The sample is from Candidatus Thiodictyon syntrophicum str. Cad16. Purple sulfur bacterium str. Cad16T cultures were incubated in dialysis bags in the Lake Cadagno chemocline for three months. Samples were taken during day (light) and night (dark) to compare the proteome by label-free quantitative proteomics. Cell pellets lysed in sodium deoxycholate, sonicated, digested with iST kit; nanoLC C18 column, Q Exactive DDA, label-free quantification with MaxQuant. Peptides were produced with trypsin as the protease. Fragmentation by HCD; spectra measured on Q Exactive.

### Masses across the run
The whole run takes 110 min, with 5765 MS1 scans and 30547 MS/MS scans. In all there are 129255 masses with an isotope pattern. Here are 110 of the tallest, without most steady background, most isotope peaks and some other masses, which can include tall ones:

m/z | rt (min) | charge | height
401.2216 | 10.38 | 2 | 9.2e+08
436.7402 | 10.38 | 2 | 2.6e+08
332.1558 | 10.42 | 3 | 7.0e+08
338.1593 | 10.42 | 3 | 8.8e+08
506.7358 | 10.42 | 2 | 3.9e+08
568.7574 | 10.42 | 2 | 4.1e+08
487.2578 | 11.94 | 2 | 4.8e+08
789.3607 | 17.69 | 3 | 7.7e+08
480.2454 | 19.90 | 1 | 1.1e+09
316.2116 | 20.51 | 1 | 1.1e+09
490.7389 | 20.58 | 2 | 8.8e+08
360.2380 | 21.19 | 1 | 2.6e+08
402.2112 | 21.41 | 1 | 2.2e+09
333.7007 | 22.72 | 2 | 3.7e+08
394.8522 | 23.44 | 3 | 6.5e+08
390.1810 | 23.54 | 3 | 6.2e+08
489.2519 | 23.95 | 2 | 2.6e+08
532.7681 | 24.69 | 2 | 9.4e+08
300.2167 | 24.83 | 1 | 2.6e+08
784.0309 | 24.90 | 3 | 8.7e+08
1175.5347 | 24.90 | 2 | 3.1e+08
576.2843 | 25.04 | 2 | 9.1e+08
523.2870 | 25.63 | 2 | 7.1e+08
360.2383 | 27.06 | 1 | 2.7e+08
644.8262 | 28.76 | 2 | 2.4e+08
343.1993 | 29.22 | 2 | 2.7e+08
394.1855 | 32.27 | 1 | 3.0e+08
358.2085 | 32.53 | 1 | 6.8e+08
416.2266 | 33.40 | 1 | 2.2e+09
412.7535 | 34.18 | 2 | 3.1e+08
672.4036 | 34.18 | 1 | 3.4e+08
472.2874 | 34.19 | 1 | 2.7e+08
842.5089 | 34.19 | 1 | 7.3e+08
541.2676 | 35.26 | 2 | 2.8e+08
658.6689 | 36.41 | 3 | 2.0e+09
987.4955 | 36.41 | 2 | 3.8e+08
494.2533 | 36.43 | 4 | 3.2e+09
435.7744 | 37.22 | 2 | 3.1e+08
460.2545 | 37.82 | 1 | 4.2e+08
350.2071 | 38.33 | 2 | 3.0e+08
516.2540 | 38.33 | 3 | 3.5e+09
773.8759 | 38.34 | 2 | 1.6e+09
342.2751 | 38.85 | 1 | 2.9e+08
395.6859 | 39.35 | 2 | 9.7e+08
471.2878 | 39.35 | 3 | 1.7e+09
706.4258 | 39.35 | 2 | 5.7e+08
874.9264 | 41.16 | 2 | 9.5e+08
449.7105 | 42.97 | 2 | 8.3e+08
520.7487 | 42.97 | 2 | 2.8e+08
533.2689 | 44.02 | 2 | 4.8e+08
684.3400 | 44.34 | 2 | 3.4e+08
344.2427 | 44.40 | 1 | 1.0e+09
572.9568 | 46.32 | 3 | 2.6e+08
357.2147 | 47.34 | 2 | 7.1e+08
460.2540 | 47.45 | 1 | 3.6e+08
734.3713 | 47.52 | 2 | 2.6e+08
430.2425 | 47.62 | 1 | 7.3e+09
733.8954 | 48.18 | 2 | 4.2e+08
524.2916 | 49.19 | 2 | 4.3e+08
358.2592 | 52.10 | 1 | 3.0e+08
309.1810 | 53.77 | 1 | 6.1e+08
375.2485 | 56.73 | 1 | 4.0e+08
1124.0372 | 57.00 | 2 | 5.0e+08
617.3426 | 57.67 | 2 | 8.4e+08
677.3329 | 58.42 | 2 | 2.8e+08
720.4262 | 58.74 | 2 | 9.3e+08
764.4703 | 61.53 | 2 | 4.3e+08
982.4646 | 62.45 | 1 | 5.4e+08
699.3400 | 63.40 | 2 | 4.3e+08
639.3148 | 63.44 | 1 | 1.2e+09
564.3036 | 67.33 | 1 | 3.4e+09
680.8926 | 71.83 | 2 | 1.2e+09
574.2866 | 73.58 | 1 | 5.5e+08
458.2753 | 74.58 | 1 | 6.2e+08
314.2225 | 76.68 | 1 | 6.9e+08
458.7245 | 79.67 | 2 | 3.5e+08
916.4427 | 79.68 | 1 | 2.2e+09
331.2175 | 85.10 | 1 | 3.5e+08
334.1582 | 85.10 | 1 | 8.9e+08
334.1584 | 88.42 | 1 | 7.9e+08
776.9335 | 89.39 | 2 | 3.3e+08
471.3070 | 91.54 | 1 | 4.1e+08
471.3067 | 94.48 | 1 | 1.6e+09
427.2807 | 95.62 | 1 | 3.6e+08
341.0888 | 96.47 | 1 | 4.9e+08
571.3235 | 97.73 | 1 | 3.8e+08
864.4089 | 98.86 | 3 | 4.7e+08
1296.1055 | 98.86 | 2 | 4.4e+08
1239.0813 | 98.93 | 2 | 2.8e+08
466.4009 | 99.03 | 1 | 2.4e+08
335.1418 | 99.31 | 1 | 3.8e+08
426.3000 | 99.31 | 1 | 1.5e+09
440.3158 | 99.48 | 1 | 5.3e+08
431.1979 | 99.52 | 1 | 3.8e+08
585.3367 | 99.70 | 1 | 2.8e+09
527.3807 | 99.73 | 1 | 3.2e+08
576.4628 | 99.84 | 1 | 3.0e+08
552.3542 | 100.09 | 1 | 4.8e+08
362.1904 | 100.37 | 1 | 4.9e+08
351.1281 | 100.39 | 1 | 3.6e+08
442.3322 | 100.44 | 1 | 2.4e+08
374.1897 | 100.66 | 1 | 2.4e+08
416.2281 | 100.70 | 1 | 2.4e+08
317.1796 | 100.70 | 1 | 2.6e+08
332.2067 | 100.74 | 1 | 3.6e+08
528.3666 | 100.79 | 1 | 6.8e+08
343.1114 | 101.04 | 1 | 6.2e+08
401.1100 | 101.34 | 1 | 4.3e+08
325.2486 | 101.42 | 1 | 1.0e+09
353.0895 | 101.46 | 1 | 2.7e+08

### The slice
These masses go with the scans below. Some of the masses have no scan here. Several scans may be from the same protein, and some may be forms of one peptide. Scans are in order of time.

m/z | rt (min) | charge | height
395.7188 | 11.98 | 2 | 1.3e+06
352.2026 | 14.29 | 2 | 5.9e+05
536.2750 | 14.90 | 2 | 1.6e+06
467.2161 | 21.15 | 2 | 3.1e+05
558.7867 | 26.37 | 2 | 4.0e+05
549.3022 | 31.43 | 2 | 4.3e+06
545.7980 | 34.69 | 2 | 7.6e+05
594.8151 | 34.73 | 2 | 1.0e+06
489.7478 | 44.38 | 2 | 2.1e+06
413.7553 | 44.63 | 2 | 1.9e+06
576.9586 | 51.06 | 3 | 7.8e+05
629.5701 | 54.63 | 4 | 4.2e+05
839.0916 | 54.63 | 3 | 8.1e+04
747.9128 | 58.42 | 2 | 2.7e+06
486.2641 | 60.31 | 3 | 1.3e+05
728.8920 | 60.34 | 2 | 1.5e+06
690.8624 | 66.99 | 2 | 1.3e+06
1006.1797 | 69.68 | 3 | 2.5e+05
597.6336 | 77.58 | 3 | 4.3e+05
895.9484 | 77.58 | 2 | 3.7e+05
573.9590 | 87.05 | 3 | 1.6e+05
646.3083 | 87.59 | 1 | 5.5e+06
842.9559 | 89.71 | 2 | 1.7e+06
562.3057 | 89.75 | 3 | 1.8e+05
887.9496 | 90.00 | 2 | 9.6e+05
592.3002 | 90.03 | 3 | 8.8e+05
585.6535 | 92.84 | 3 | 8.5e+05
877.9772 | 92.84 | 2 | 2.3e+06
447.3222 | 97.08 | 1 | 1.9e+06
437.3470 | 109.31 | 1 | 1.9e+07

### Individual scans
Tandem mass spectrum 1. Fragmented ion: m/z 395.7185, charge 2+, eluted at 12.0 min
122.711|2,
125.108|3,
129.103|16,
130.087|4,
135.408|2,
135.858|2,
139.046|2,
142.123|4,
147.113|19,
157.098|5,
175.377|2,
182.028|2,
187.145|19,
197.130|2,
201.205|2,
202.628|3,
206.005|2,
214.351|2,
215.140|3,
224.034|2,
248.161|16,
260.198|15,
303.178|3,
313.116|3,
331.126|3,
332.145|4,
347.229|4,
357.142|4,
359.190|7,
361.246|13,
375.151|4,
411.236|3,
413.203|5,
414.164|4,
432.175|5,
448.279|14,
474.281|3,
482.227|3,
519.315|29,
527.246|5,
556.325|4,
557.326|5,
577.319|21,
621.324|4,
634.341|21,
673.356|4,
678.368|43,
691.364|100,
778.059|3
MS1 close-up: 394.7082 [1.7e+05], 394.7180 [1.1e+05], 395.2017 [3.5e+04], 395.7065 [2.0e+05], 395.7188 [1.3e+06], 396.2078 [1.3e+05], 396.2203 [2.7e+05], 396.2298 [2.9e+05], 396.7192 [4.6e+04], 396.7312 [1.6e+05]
Top candidate: VGDSATLK
Confidence: 0.99
Alternatives: none
From: Enoyl-CoA hydratase (THSYN_06220, A0A2K8U4X1, Candidatus Thiodictyon)
Identified fragments: y1 (147.11); y2 (260.20); y3 (361.25); y5 (519.32); y6 (634.34); y7 (691.36); b2 (157.10); y1-17 (130.09); y7-18 (673.36); a2 (129.10); int. GDSA (331.13); int. DSAT (375.15)
Probable co-eluting peptide: LTETVTK, charge 2, m/z 396.23; its peaks: b2 (215.14); y2 (248.16); y3 (347.23); y4 (448.28); y5 (577.32); y6 (678.37)

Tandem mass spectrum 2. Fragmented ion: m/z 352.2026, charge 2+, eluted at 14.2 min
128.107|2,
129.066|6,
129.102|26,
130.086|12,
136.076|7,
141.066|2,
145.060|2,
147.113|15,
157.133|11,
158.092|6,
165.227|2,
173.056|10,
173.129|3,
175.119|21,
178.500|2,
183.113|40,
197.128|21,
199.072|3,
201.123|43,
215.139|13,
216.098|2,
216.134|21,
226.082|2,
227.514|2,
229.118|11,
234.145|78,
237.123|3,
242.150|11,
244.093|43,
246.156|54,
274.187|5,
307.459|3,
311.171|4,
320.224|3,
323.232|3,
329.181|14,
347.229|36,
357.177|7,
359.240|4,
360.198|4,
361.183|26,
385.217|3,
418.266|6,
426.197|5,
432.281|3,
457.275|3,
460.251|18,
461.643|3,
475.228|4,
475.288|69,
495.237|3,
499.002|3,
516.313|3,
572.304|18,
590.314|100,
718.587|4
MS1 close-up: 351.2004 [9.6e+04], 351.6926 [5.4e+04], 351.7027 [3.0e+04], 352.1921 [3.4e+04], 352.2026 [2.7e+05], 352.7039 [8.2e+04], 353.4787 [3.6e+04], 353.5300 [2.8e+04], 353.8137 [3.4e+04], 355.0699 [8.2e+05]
Top candidate: LDGALSK
Confidence: 0.99
Alternatives: none
From: DUF2939 domain-containing protein (THSYN_21985, A0A2K8UH63, Candidatus Thiodictyon)
Identified fragments: y1 (147.11); y2 (234.15); y3 (347.23); y4 (418.27); y5 (475.29); y6 (590.31); b2 (229.12); b4 (357.18); y1-18 (129.10); y1-17 (130.09); y2-18 (216.13); y5-18 (457.28); y6-18 (572.30); a2 (201.12); a4 (329.18); int. GA (129.07); int. DG-28 (145.06); int. DG (173.06); int. GAL (242.15); int. DGA (244.09)

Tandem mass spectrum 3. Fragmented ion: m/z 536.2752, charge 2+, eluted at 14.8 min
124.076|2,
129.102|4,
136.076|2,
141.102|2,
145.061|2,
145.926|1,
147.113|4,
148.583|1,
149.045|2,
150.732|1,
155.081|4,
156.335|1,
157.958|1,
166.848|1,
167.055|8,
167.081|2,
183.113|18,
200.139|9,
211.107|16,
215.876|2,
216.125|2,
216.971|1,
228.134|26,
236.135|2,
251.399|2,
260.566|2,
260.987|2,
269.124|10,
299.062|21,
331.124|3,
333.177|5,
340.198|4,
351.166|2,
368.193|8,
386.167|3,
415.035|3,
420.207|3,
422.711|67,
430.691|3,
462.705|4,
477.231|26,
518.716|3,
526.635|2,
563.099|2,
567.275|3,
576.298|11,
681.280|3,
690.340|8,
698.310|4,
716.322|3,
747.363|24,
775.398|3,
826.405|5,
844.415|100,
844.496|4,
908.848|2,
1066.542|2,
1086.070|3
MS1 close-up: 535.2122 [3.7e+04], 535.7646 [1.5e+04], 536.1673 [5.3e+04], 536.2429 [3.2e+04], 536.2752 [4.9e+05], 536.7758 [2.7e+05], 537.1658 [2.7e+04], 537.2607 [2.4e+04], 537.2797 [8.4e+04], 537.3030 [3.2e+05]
Top candidate: INPGNVGSGEK
Confidence: 0.99
Alternatives: none
From: 4-hydroxy-3-methylbut-2-en-1-yl diphosphate synthase (flavodoxin) (ispG, A0A2K8UFX0, Candidatus Thiodictyon)
Identified fragments: y1 (147.11); y3 (333.18); y4 (420.21); y5 (477.23); y6 (576.30); y7 (690.34); y8 (747.36); y9 (844.42); y9^2 (422.71); b2 (228.13); y1-18 (129.10); y9-18 (826.41); b2-17 (211.11); a2 (200.14); int. GS (145.06); int. PG (155.08); int. NPG (269.12); int. GSGE (331.12); int. PGNV (368.19)

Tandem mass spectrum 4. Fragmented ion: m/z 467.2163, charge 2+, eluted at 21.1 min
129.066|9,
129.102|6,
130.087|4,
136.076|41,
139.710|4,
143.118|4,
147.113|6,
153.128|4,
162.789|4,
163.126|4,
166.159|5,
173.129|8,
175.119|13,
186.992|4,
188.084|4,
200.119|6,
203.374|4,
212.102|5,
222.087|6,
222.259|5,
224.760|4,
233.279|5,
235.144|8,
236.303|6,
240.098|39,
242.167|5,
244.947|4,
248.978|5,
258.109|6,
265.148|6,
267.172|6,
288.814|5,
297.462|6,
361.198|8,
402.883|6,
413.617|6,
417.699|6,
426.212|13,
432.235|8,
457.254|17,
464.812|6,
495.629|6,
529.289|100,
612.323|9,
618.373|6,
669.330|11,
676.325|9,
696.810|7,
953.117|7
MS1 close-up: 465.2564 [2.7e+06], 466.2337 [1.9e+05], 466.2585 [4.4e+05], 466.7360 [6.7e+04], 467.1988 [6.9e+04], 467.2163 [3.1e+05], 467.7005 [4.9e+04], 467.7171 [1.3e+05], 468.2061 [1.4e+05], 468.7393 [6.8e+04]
Top candidate: EQM[Oxidation]PAWR
Confidence: 0.99
Alternatives: none
From: 4-hydroxy-3-methylbut-2-en-1-yl diphosphate synthase (flavodoxin) (ispG, A0A2K8UFX0, Candidatus Thiodictyon)
Identified fragments: y1 (175.12); y2 (361.20); y3 (432.24); y4 (529.29); y4^2 (265.15); y5 (676.33); b2 (258.11); y5-64 (612.32); b2-18 (240.10)

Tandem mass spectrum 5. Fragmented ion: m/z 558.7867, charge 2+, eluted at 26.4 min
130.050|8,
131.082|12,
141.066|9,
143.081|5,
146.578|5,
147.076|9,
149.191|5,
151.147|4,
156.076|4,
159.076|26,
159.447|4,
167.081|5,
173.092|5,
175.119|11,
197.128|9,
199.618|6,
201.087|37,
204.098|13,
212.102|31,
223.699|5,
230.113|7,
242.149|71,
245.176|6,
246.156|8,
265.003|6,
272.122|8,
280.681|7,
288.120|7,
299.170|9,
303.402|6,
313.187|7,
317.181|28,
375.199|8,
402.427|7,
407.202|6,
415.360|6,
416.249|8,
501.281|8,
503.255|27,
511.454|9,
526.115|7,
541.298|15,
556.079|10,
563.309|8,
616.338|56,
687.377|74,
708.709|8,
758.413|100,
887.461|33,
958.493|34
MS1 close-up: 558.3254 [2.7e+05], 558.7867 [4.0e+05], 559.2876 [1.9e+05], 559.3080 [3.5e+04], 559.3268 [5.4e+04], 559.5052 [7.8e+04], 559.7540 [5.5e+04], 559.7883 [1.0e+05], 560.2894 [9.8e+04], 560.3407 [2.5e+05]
Top candidate: ASAEAALQEAR
Confidence: 0.99
Alternatives: none
From: Secretion protein HlyD (THSYN_31480, A0A2K8UIT2, Candidatus Thiodictyon)
Identified fragments: y1 (175.12); y2 (246.16); y3 (375.20); y4 (503.26); y5 (616.34); y6 (687.38); y7 (758.41); y8 (887.46); y9 (958.49); b2 (159.08); b3 (230.11); b2-18 (141.07); b3-18 (212.10); a2 (131.08); int. AA (143.08); int. AE-28 (173.09); int. AE (201.09); int. LQ (242.15); int. AEA (272.12); int. SAE (288.12); int. ALQ (313.19)

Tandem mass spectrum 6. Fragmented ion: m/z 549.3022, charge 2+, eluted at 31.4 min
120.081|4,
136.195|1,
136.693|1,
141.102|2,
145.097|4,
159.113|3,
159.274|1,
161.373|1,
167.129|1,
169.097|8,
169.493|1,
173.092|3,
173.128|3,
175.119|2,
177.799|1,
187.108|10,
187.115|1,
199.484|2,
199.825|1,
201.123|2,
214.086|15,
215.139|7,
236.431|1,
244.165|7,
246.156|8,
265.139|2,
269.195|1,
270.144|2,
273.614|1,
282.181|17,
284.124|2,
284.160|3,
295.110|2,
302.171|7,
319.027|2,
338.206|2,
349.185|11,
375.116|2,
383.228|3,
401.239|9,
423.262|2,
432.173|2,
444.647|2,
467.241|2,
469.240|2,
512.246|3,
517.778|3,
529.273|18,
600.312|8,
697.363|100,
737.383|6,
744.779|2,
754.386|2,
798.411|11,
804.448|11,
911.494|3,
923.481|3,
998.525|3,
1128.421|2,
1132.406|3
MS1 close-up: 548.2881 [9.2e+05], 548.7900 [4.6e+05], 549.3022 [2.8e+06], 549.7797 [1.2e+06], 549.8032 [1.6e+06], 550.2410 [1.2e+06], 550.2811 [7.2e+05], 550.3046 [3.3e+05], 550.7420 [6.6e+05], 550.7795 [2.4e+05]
Top candidate: VSLTPAPGEAR
Confidence: 0.99
Alternatives: none
From: 4-hydroxy-3-methylbut-2-en-1-yl diphosphate synthase (flavodoxin) (ispG, A0A2K8UFX0, Candidatus Thiodictyon)
Identified fragments: y1 (175.12); y2 (246.16); y5 (529.27); y5^2 (265.14); y6 (600.31); y7 (697.36); y7^2 (349.19); y8 (798.41); y9 (911.49); y10 (998.53); b2 (187.11); b4 (401.24); b10 (923.48); y5-17 (512.25); b2-18 (169.10); b3-18 (282.18); b4-18 (383.23); a2 (159.11); int. SL-28 (173.13); int. SL (201.12); int. LT (215.14); int. TPA (270.14); int. PGE (284.12); int. SLT-18 (284.16); int. SLT (302.17)

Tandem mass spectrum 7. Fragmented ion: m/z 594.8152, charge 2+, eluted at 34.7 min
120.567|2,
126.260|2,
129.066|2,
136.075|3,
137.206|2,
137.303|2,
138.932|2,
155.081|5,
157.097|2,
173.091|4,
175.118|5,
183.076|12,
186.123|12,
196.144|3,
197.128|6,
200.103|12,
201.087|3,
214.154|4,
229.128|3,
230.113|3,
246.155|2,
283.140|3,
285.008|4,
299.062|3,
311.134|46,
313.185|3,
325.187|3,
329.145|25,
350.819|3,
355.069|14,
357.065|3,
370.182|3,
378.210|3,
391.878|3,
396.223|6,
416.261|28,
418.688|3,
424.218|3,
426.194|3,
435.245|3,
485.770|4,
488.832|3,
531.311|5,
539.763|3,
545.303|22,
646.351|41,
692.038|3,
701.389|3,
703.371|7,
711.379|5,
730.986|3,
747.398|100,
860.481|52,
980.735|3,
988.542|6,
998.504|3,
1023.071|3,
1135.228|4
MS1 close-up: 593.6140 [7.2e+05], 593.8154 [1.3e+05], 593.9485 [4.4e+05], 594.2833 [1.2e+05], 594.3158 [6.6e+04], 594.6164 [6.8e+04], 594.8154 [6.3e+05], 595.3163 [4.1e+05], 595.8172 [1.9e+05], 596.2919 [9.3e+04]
Top candidate: EAQITTEGLAR
Confidence: 0.99
Alternatives: none
From: Alpha/beta hydrolase (THSYN_09695, A0A2K8U6I5, Candidatus Thiodictyon)
Identified fragments: y1 (175.12); y2 (246.16); y4 (416.26); y5 (545.30); y6 (646.35); y7 (747.40); y8 (860.48); y9 (988.54); b2 (201.09); b3 (329.15); y2-17 (229.13); y9-18^2 (485.77); b2-18 (183.08); b3-18 (311.13); b4-18 (424.22); a2 (173.09); int. AQ (200.10); int. AQI (313.19)

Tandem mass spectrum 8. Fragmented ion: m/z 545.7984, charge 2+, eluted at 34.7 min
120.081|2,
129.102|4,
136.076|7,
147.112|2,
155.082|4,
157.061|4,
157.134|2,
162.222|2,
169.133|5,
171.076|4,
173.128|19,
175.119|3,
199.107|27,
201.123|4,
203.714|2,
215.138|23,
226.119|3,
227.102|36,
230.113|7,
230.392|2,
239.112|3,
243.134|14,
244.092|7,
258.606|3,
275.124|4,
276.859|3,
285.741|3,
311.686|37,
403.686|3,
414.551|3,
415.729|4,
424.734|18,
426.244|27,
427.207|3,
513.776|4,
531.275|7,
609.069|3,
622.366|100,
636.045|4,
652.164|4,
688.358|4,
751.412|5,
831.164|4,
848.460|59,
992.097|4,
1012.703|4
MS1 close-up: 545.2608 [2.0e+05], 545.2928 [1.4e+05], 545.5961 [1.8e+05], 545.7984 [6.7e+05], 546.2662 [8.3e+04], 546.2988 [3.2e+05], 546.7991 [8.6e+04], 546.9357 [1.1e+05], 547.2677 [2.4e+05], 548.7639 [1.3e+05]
Top candidate: LEPEPVGPPR
Confidence: 0.99
Alternatives: none
From: Uncharacterized protein (THSYN_08845, A0A2K8UGM1, Candidatus Thiodictyon)
Identified fragments: y1 (175.12); y4 (426.24); y6 (622.37); y6^2 (311.69); y7 (751.41); y8 (848.46); y8^2 (424.73); b2 (243.13); y8-18^2 (415.73); a2 (215.14); int. GP (155.08); int. EP-28 (199.11); int. EP (227.10)

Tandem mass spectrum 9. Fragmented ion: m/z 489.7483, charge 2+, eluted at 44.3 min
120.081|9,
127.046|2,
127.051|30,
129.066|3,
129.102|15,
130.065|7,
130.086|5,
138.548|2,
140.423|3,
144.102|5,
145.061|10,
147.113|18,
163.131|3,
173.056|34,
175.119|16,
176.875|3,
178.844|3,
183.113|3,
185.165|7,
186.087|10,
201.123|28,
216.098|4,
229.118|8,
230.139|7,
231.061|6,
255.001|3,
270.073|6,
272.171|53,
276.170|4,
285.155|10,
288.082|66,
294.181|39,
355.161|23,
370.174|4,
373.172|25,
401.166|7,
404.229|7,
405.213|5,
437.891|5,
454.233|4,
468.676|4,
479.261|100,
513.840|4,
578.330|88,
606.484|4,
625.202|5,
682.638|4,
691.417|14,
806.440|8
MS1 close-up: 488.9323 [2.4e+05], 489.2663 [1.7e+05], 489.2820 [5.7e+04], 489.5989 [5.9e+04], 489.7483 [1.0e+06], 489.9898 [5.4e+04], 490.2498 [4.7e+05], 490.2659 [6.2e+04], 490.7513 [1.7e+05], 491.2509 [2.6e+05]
Top candidate: GDDLVGQFK
Confidence: 0.99
Alternatives: none
From: 4-hydroxy-3-methylbut-2-en-1-yl diphosphate synthase (flavodoxin) (ispG, A0A2K8UFX0, Candidatus Thiodictyon)
Identified fragments: y1 (147.11); y2 (294.18); y4 (479.26); y5 (578.33); y6 (691.42); y7 (806.44); b2 (173.06); b3 (288.08); b4 (401.17); y1-18 (129.10); y1-17 (130.09); y2-18 (276.17); y3-18 (404.23); y3-17 (405.21); b3-18 (270.07); a2 (145.06); a4 (373.17); int. GQ (186.09); int. DL-28 (201.12); int. DL (229.12); int. DD (231.06); int. VGQ (285.16); immonium F (120.08)

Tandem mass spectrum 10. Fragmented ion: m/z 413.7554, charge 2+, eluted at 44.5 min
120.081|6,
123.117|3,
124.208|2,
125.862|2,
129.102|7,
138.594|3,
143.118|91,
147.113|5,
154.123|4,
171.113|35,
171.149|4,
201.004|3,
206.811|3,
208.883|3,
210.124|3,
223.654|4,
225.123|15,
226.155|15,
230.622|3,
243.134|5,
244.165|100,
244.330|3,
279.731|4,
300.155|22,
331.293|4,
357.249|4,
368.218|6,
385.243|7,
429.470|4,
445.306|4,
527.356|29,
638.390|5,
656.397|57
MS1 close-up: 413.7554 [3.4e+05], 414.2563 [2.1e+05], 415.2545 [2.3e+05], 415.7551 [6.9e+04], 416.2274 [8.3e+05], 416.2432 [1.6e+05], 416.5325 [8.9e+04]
Top candidate: AVELGLPK
Confidence: 0.99
Alternatives: none
From: 4-hydroxy-3-methylbut-2-en-1-yl diphosphate synthase (flavodoxin) (ispG, A0A2K8UFX0, Candidatus Thiodictyon)
Identified fragments: y1 (147.11); y2 (244.17); y3 (357.25); y5 (527.36); y6 (656.40); b2 (171.11); b3 (300.16); y1-18 (129.10); y2-18 (226.16); y6-18 (638.39); a2 (143.12); int. EL-18 (225.12); int. EL (243.13)

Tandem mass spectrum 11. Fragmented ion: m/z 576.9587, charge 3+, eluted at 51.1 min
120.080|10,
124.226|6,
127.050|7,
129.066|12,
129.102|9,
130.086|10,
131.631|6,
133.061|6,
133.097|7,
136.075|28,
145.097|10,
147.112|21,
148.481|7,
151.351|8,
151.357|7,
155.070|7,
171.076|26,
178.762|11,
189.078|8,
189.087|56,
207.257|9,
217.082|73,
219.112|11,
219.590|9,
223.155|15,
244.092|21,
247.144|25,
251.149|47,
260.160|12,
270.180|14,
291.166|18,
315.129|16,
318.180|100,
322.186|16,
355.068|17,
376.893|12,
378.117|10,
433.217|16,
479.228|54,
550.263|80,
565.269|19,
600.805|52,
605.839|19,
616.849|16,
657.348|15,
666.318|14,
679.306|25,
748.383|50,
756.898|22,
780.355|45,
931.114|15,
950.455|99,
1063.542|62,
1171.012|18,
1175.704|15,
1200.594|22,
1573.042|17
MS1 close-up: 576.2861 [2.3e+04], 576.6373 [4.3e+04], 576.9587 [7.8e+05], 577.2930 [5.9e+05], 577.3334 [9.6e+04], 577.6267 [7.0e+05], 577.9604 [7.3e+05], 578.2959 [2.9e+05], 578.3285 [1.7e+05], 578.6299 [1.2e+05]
Top candidate: TDQALHLGLTEAGMGSK
Confidence: 0.99
Alternatives: none
From: 4-hydroxy-3-methylbut-2-en-1-yl diphosphate synthase (flavodoxin) (ispG, A0A2K8UFX0, Candidatus Thiodictyon)
Identified fragments: y1 (147.11); y3 (291.17); y5 (479.23); y6 (550.26); y7 (679.31); y8 (780.36); y10 (950.46); y11 (1063.54); y12 (1200.59); y12^2 (600.81); y13^2 (657.35); y15^2 (756.90); b2 (217.08); b6 (666.32); y1-18 (129.10); y1-17 (130.09); y15-17^2 (748.38); a2 (189.09); int. AG (129.07); int. LH-28 (223.16); int. DQ (244.09); int. LH (251.15); int. DQA (315.13); int. ALH (322.19)

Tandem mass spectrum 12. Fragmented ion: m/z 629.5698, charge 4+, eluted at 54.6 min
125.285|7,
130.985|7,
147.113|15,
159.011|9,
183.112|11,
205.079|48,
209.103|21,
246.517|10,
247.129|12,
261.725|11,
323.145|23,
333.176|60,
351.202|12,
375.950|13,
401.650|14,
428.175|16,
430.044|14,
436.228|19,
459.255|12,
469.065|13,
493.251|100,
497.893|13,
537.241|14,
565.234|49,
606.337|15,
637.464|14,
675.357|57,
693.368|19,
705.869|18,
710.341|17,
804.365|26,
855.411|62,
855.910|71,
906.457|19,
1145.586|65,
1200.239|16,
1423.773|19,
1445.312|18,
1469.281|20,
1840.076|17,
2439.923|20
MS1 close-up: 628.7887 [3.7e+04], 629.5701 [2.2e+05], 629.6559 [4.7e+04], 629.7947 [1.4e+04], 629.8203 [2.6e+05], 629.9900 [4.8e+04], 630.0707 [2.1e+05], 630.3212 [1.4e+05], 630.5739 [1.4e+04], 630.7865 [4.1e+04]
Top candidate: HANIGISLPGSGEHPAAPVYVDGEK
Confidence: 0.99
Alternatives: none
From: 4-hydroxy-3-methylbut-2-en-1-yl diphosphate synthase (flavodoxin) (ispG, A0A2K8UFX0, Candidatus Thiodictyon)
Identified fragments: y1 (147.11); y3 (333.18); y6 (710.34); y8 (906.46); y11 (1145.59); y17^2 (855.41); b2 (209.10); b3 (323.15); b4 (436.23); b5 (493.25); b5^2 (247.13); b6 (606.34); b7 (693.37); b7-18 (675.36); int. PGSGE (428.18); int. PGSGEH (565.23); y17^2 13C (855.91)

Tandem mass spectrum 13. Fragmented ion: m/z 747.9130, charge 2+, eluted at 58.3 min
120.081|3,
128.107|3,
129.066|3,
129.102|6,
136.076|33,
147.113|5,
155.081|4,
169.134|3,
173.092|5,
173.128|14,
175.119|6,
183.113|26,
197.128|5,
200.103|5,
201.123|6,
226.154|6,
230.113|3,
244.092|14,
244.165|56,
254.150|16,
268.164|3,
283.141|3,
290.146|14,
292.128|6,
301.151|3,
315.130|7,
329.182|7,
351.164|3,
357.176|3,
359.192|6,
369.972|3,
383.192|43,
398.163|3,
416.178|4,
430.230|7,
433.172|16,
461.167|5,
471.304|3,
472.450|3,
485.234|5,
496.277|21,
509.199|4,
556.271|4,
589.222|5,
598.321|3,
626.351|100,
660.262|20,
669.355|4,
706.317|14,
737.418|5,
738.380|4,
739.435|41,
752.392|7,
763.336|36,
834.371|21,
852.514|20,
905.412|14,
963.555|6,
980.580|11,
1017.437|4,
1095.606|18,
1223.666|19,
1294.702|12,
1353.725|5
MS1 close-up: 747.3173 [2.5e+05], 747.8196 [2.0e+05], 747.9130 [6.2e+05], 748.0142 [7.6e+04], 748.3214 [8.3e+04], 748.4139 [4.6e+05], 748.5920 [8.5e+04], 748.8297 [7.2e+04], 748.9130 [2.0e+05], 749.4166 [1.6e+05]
Top candidate: VTAGADQLLPVADPK
Confidence: 0.99
Alternatives: none
From: DUF2939 domain-containing protein (THSYN_21985, A0A2K8UH63, Candidatus Thiodictyon)
Identified fragments: y1 (147.11); y2 (244.17); y3 (359.19); y4 (430.23); y6 (626.35); y7 (739.44); y8 (852.51); y9 (980.58); y10 (1095.61); y12 (1223.67); y13 (1294.70); b2 (201.12); b4 (329.18); y1-18 (129.10); y2-18 (226.15); y9-17 (963.56); b2-18 (183.11); b3-18 (254.15); b8-18 (738.38); a2 (173.13); int. AG (129.07); int. TA-18 (155.08); int. PV-28 (169.13); int. TA (173.09); int. PV (197.13); int. AGA (200.10); int. TAG (230.11); int. DQ (244.09); int. PVA (268.16); int. TAGA (301.15); int. ADQ (315.13); int. DQL (357.18); int. PVAD (383.19)

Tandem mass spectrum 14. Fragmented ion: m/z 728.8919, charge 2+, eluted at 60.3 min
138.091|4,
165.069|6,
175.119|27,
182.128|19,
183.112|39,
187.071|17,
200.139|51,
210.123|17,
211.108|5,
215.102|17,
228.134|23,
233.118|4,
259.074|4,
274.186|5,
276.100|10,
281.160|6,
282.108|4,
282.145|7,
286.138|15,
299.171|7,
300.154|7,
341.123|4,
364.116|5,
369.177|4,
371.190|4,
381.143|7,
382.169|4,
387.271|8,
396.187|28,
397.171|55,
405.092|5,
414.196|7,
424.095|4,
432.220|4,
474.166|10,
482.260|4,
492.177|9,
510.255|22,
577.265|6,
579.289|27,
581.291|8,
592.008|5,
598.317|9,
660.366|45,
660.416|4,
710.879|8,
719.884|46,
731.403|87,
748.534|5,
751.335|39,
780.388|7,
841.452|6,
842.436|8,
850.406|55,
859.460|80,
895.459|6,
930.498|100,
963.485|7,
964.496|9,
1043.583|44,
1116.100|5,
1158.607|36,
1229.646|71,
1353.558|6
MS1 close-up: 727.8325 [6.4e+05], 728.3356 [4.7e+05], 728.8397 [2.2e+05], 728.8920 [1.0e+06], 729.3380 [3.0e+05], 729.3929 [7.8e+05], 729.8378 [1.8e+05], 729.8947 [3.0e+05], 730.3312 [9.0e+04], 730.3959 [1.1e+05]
Top candidate: QVADLAQAGSELVR
Confidence: 0.99
Alternatives: none
From: 4-hydroxy-3-methylbut-2-en-1-yl diphosphate synthase (flavodoxin) (ispG, A0A2K8UFX0, Candidatus Thiodictyon)
Identified fragments: y1 (175.12); y2 (274.19); y3 (387.27); y6 (660.37); y7 (731.40); y8 (859.46); y9 (930.50); y10 (1043.58); y11 (1158.61); y12 (1229.65); b2 (228.13); b3 (299.17); b4 (414.20); b6 (598.32); y8-18 (841.45); y8-17 (842.44); b2-18 (210.12); b2-17 (211.11); b3-18 (281.16); b3-17 (282.15); b4-18 (396.19); b4-17 (397.17); b5-17 (510.26); b6-17 (581.29); b8-17 (780.39); a2 (200.14); parent-18^2 (719.88); int. AD (187.07); int. VAD (286.14); int. ADL (300.15); int. ADLA (371.19)
Probable co-eluting peptide: DTM[Oxidation]QLVGDFAGER, charge 2, m/z 727.83; its peaks: b3 (364.12); y4 (432.22); b4 (492.18); y5 (579.29); y7 (751.34); y8 (850.41); y9 (963.49)

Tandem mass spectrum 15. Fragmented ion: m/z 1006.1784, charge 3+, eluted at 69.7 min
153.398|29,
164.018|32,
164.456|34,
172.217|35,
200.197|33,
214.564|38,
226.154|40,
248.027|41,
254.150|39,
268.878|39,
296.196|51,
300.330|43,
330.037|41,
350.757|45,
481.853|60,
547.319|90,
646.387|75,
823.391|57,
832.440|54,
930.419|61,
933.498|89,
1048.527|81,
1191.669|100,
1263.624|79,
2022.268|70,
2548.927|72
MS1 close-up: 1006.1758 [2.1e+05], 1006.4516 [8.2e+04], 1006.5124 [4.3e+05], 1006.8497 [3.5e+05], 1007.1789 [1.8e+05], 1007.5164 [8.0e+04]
Top candidate: IGPVTVGGQSPVVVQSM[Oxidation]TNTDTADVTATVR
Confidence: 0.60
Alternatives: something else 0.40
From: 4-hydroxy-3-methylbut-2-en-1-yl diphosphate synthase (flavodoxin) (ispG, A0A2K8UFX0, Candidatus Thiodictyon), if the peptide is right
Identified fragments: y5 (547.32); y6 (646.39); y9 (933.50); y10 (1048.53); y12 (1263.62); b13 (1191.67); int. GPV (254.15); int. PVV (296.20)

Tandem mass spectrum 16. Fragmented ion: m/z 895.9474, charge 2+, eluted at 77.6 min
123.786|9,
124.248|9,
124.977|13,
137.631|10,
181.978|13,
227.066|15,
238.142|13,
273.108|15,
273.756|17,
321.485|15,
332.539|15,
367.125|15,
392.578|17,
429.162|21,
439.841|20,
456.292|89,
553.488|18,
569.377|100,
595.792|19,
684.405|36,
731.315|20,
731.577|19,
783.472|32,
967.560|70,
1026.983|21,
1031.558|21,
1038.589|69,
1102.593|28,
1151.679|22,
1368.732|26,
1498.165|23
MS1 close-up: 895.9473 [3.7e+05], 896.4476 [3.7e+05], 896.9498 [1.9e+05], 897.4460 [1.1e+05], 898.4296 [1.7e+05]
Top candidate: EDTTELATM[Oxidation]VDLPAIR
Confidence: 0.90
Alternatives: none
From: DUF2939 domain-containing protein (THSYN_21985, A0A2K8UH63, Candidatus Thiodictyon)
Identified fragments: y4 (456.29); y5 (569.38); y6 (684.41); y7 (783.47); y9 (1031.56); y10 (1102.59); y9-64 (967.56); y10-64 (1038.59); y11-64 (1151.68); b2-18 (227.07); b4-18 (429.16)

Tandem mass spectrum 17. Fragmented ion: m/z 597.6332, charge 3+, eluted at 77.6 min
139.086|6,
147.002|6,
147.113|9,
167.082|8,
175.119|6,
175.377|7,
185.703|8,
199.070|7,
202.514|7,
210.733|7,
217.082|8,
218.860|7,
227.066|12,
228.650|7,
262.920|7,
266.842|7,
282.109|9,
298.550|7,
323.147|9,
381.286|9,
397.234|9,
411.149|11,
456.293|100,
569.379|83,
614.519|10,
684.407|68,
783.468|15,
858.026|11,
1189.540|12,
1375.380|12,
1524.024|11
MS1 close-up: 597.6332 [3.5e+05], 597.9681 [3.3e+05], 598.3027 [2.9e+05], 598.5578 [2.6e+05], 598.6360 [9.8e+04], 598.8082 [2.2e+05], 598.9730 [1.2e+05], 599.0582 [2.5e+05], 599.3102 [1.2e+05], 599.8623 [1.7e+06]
The same neutral mass as scan 16, in a different charge state and at about the same time. Recurring here: that scan's y4, y5, y6 and y7.
Top candidate: EDTTELATM[Oxidation]VDLPAIR
Confidence: 0.90
Alternatives: none
From: DUF2939 domain-containing protein (THSYN_21985, A0A2K8UH63, Candidatus Thiodictyon)
Identified fragments: y1 (175.12); y4 (456.29); y4^2 (228.65); y5 (569.38); y6 (684.41); y7 (783.47); b2-18 (227.07); a2 (217.08)

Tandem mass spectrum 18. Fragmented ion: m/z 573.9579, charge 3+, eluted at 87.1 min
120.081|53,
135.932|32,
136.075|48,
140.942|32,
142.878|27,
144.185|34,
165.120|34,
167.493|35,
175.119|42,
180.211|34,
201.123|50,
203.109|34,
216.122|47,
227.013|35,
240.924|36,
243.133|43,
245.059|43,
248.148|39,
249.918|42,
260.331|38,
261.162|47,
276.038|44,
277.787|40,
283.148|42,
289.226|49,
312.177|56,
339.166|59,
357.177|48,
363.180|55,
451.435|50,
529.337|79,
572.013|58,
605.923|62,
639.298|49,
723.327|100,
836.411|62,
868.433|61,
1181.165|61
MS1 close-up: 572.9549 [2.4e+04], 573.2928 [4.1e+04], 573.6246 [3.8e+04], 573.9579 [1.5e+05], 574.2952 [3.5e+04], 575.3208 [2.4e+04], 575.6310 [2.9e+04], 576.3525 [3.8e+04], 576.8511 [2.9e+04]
Top candidate: EVQVAQEVLQTMGMR as its M+1 isotope
Confidence: 0.90
Alternatives: none
From: 4-hydroxy-3-methylbut-2-en-1-yl diphosphate synthase (flavodoxin) (ispG, A0A2K8UFX0, Candidatus Thiodictyon)
Identified fragments: y1 (175.12); y3 (363.18); y6 (723.33); y7 (836.41); b3 (357.18); b3-18 (339.17); a2 (201.12)

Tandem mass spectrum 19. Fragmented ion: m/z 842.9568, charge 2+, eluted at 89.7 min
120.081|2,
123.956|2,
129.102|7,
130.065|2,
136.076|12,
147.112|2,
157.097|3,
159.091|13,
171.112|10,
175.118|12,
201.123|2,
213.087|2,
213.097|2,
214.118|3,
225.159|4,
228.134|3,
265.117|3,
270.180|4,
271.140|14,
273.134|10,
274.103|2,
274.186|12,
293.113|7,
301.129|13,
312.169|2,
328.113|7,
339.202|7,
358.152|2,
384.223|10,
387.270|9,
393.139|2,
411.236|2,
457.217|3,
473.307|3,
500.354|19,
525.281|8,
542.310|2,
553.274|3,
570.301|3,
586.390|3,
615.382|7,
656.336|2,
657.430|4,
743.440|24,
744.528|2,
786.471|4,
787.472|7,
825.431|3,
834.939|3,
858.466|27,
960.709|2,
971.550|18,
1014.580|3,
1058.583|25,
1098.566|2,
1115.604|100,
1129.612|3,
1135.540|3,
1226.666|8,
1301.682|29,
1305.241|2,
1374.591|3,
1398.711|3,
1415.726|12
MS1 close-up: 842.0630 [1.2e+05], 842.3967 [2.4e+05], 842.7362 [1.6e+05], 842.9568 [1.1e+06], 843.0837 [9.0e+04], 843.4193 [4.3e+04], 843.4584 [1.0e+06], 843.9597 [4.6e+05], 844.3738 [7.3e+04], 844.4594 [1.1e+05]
Top candidate: IGVNWGSLDQDLIVR
Confidence: 0.99
Alternatives: none
From: 4-hydroxy-3-methylbut-2-en-1-yl diphosphate synthase (flavodoxin) (ispG, A0A2K8UFX0, Candidatus Thiodictyon)
Identified fragments: y1 (175.12); y2 (274.19); y3 (387.27); y4 (500.35); y5 (615.38); y6 (743.44); y7 (858.47); y8 (971.55); y9 (1058.58); y10 (1115.60); y11 (1301.68); y12 (1415.73); b2 (171.11); b3 (270.18); b4 (384.22); b5 (570.30); y10-17 (1098.57); b5-17 (553.27); a5 (542.31); int. GV-28 (129.10); int. GV (157.10); int. SL (201.12); int. VN (214.12); int. GVN (271.14); int. NW-28 (273.13); int. NW (301.13); int. NWG (358.15); int. GVNW (457.22); immonium W (159.09)

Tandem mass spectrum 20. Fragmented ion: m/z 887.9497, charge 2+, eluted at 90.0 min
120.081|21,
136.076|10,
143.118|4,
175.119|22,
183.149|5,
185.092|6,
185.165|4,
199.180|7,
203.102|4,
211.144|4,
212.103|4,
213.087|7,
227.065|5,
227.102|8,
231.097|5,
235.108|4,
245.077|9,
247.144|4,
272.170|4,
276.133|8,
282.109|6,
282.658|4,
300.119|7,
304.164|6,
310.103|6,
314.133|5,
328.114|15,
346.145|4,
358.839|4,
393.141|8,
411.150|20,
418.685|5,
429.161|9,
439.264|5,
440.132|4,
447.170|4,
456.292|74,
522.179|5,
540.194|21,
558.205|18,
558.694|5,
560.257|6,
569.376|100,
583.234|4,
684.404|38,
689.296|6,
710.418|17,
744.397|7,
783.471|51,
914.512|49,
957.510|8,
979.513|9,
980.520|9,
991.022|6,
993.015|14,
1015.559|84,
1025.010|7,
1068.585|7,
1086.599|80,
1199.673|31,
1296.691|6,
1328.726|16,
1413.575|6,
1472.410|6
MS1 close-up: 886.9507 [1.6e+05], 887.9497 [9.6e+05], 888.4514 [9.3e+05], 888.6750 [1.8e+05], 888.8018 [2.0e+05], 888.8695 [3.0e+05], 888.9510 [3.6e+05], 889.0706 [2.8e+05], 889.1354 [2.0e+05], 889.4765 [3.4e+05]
Compared with scan 17, the neutral mass is about 15.99 Da lighter. The peaks in common include scan 17's y1, y4, y5, y6 and y7.
Top candidate: EDTTELATMVDLPAIR
Confidence: 0.99
Alternatives: none
From: DUF2939 domain-containing protein (THSYN_21985, A0A2K8UH63, Candidatus Thiodictyon)
Identified fragments: y1 (175.12); y4 (456.29); y5 (569.38); y6 (684.40); y7 (783.47); y8 (914.51); y9 (1015.56); y10 (1086.60); y11 (1199.67); y12 (1328.73); b2 (245.08); b4 (447.17); b6 (689.30); y4-17 (439.26); y10-18 (1068.59); b2-18 (227.07); b3-18 (328.11); b4-18 (429.16); b5-18 (558.21); int. LP-28 (183.15); int. TT-18 (185.09); int. TT (203.10); int. LP (211.14); int. TE-18 (213.09); int. TE (231.10); int. MVD (346.15)

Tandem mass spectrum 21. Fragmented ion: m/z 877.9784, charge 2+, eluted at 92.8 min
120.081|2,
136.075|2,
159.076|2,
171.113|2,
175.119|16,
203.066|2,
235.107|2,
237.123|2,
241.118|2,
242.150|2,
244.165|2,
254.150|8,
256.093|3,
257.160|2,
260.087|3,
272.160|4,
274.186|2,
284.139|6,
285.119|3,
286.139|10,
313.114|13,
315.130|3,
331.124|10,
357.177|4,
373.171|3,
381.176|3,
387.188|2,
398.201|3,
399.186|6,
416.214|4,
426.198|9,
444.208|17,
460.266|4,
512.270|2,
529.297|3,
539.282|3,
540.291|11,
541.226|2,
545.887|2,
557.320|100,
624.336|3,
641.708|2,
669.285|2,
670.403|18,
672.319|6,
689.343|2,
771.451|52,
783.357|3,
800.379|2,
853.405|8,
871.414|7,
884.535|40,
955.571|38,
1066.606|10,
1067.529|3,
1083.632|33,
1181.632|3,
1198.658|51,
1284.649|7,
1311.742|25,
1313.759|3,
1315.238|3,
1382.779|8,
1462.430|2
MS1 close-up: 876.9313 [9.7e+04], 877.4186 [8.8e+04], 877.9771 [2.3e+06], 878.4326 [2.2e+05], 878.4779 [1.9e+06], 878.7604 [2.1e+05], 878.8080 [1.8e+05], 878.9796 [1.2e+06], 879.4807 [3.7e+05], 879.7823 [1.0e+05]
Top candidate: LGDSALDQAITLPWVR
Confidence: 0.99
Alternatives: none
From: DUF2939 domain-containing protein (THSYN_21985, A0A2K8UH63, Candidatus Thiodictyon)
Identified fragments: y1 (175.12); y2 (274.19); y3 (460.27); y4 (557.32); y5 (670.40); y6 (771.45); y7 (884.54); y8 (955.57); y9 (1083.63); y10 (1198.66); y11 (1311.74); y12 (1382.78); b2 (171.11); b3 (286.14); b4 (373.17); b5 (444.21); b7 (672.32); b8 (800.38); b9 (871.41); y2-17 (257.16); y4-17 (540.29); y9-17 (1066.61); y10-17 (1181.63); b5-18 (426.20); b6-18 (539.28); b8-17 (783.36); b9-18 (853.41); b11-18 (1067.53); a5 (416.21); int. SA (159.08); int. DS (203.07); int. SAL-18 (254.15); int. GDS (260.09); int. SAL (272.16); int. PW (284.14); int. DQA (315.13); int. GDSA (331.12); int. LDQ (357.18); int. DSAL (387.19)

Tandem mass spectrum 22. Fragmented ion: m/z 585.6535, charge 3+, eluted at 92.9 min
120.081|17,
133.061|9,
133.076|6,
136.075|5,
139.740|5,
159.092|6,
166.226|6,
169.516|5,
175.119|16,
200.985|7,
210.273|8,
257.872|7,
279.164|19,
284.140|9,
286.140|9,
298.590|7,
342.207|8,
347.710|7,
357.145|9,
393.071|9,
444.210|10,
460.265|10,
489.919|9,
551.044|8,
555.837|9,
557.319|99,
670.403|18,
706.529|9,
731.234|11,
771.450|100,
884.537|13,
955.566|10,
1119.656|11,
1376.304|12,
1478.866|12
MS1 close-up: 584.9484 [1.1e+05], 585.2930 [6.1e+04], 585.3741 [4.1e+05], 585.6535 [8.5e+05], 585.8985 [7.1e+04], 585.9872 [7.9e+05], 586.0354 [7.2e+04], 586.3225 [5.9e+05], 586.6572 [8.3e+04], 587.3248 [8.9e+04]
Same neutral mass as scan 21, in a different charge state and at about the same time. Recurring here: that scan's b5, y1, y3, y4, y5, y6, y7 and y8.
Top candidate: LGDSALDQAITLPWVR
Confidence: 0.99
Alternatives: none
From: DUF2939 domain-containing protein (THSYN_21985, A0A2K8UH63, Candidatus Thiodictyon)
Identified fragments: y1 (175.12); y3 (460.27); y4 (557.32); y4^2 (279.16); y5 (670.40); y6 (771.45); y7 (884.54); y8 (955.57); b3 (286.14); b5 (444.21); int. PW (284.14); immonium W (159.09)

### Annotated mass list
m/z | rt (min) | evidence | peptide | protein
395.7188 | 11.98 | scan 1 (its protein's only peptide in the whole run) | VGDSATLK | Enoyl-CoA hydratase (A0A2K8U4X1) (rests on one peptide)
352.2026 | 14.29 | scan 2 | LDGALSK | DUF2939 domain-containing protein (A0A2K8UH63)
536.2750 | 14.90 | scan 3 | INPGNVGSGEK | ispG
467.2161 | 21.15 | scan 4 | EQM[Oxidation]PAWR | ispG
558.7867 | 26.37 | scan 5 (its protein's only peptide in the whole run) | ASAEAALQEAR | Secretion protein HlyD (A0A2K8UIT2) (rests on one peptide)
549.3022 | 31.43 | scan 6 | VSLTPAPGEAR | ispG
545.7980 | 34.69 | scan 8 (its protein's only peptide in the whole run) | LEPEPVGPPR | Uncharacterized protein (A0A2K8UGM1) (rests on one peptide)
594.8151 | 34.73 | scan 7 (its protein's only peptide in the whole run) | EAQITTEGLAR | Alpha/beta hydrolase (A0A2K8U6I5) (rests on one peptide)
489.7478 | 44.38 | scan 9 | GDDLVGQFK | ispG
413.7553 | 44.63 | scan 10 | AVELGLPK | ispG
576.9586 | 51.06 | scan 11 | TDQALHLGLTEAGMGSK | ispG
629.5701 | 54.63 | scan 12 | HANIGISLPGSGEHPAAPVYVDGEK | ispG
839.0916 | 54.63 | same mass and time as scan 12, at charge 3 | HANIGISLPGSGEHPAAPVYVDGEK | ispG
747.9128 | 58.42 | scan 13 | VTAGADQLLPVADPK | DUF2939 domain-containing protein (A0A2K8UH63)
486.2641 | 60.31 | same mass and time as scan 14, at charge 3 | QVADLAQAGSELVR | ispG
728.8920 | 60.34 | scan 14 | QVADLAQAGSELVR | ispG
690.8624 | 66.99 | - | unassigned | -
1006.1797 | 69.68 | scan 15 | IGPVTVGGQSPVVVQSM[Oxidation]TNTDTADVTATVR (uncertain) | ispG, if the peptide is right
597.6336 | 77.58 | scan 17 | EDTTELATM[Oxidation]VDLPAIR | DUF2939 domain-containing protein (A0A2K8UH63)
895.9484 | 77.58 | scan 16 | EDTTELATM[Oxidation]VDLPAIR | DUF2939 domain-containing protein (A0A2K8UH63)
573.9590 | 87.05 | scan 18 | EVQVAQEVLQTMGMR as its M+1 isotope | ispG
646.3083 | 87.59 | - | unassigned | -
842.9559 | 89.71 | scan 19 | IGVNWGSLDQDLIVR | ispG
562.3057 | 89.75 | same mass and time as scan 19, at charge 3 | IGVNWGSLDQDLIVR | ispG
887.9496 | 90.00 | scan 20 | EDTTELATMVDLPAIR | DUF2939 domain-containing protein (A0A2K8UH63)
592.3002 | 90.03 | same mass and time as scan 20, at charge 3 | EDTTELATMVDLPAIR | DUF2939 domain-containing protein (A0A2K8UH63)
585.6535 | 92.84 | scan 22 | LGDSALDQAITLPWVR | DUF2939 domain-containing protein (A0A2K8UH63)
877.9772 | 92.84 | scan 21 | LGDSALDQAITLPWVR | DUF2939 domain-containing protein (A0A2K8UH63)
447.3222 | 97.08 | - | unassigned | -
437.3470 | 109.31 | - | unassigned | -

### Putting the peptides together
- Scans 2, 13, 16, 17, 20, 21 and 22: 4 peptides of DUF2939 domain-containing protein (THSYN_21985, A0A2K8UH63, Candidatus Thiodictyon). These scans cover residues 26-48, 55-69 and 82-97 of its 160 residues.
- Scans 3, 4, 6, 9, 10, 11, 12, 14, 18 and 19: 10 peptides of 4-hydroxy-3-methylbut-2-en-1-yl diphosphate synthase (flavodoxin) (ispG, A0A2K8UFX0, Candidatus Thiodictyon). These scans cover residues 52-65, 120-130, 151-165, 198-205, 231-247, 270-280, 283-297, 330-336, 362-386 and 392-400 of its 412 residues. Scan 15 may belong here too.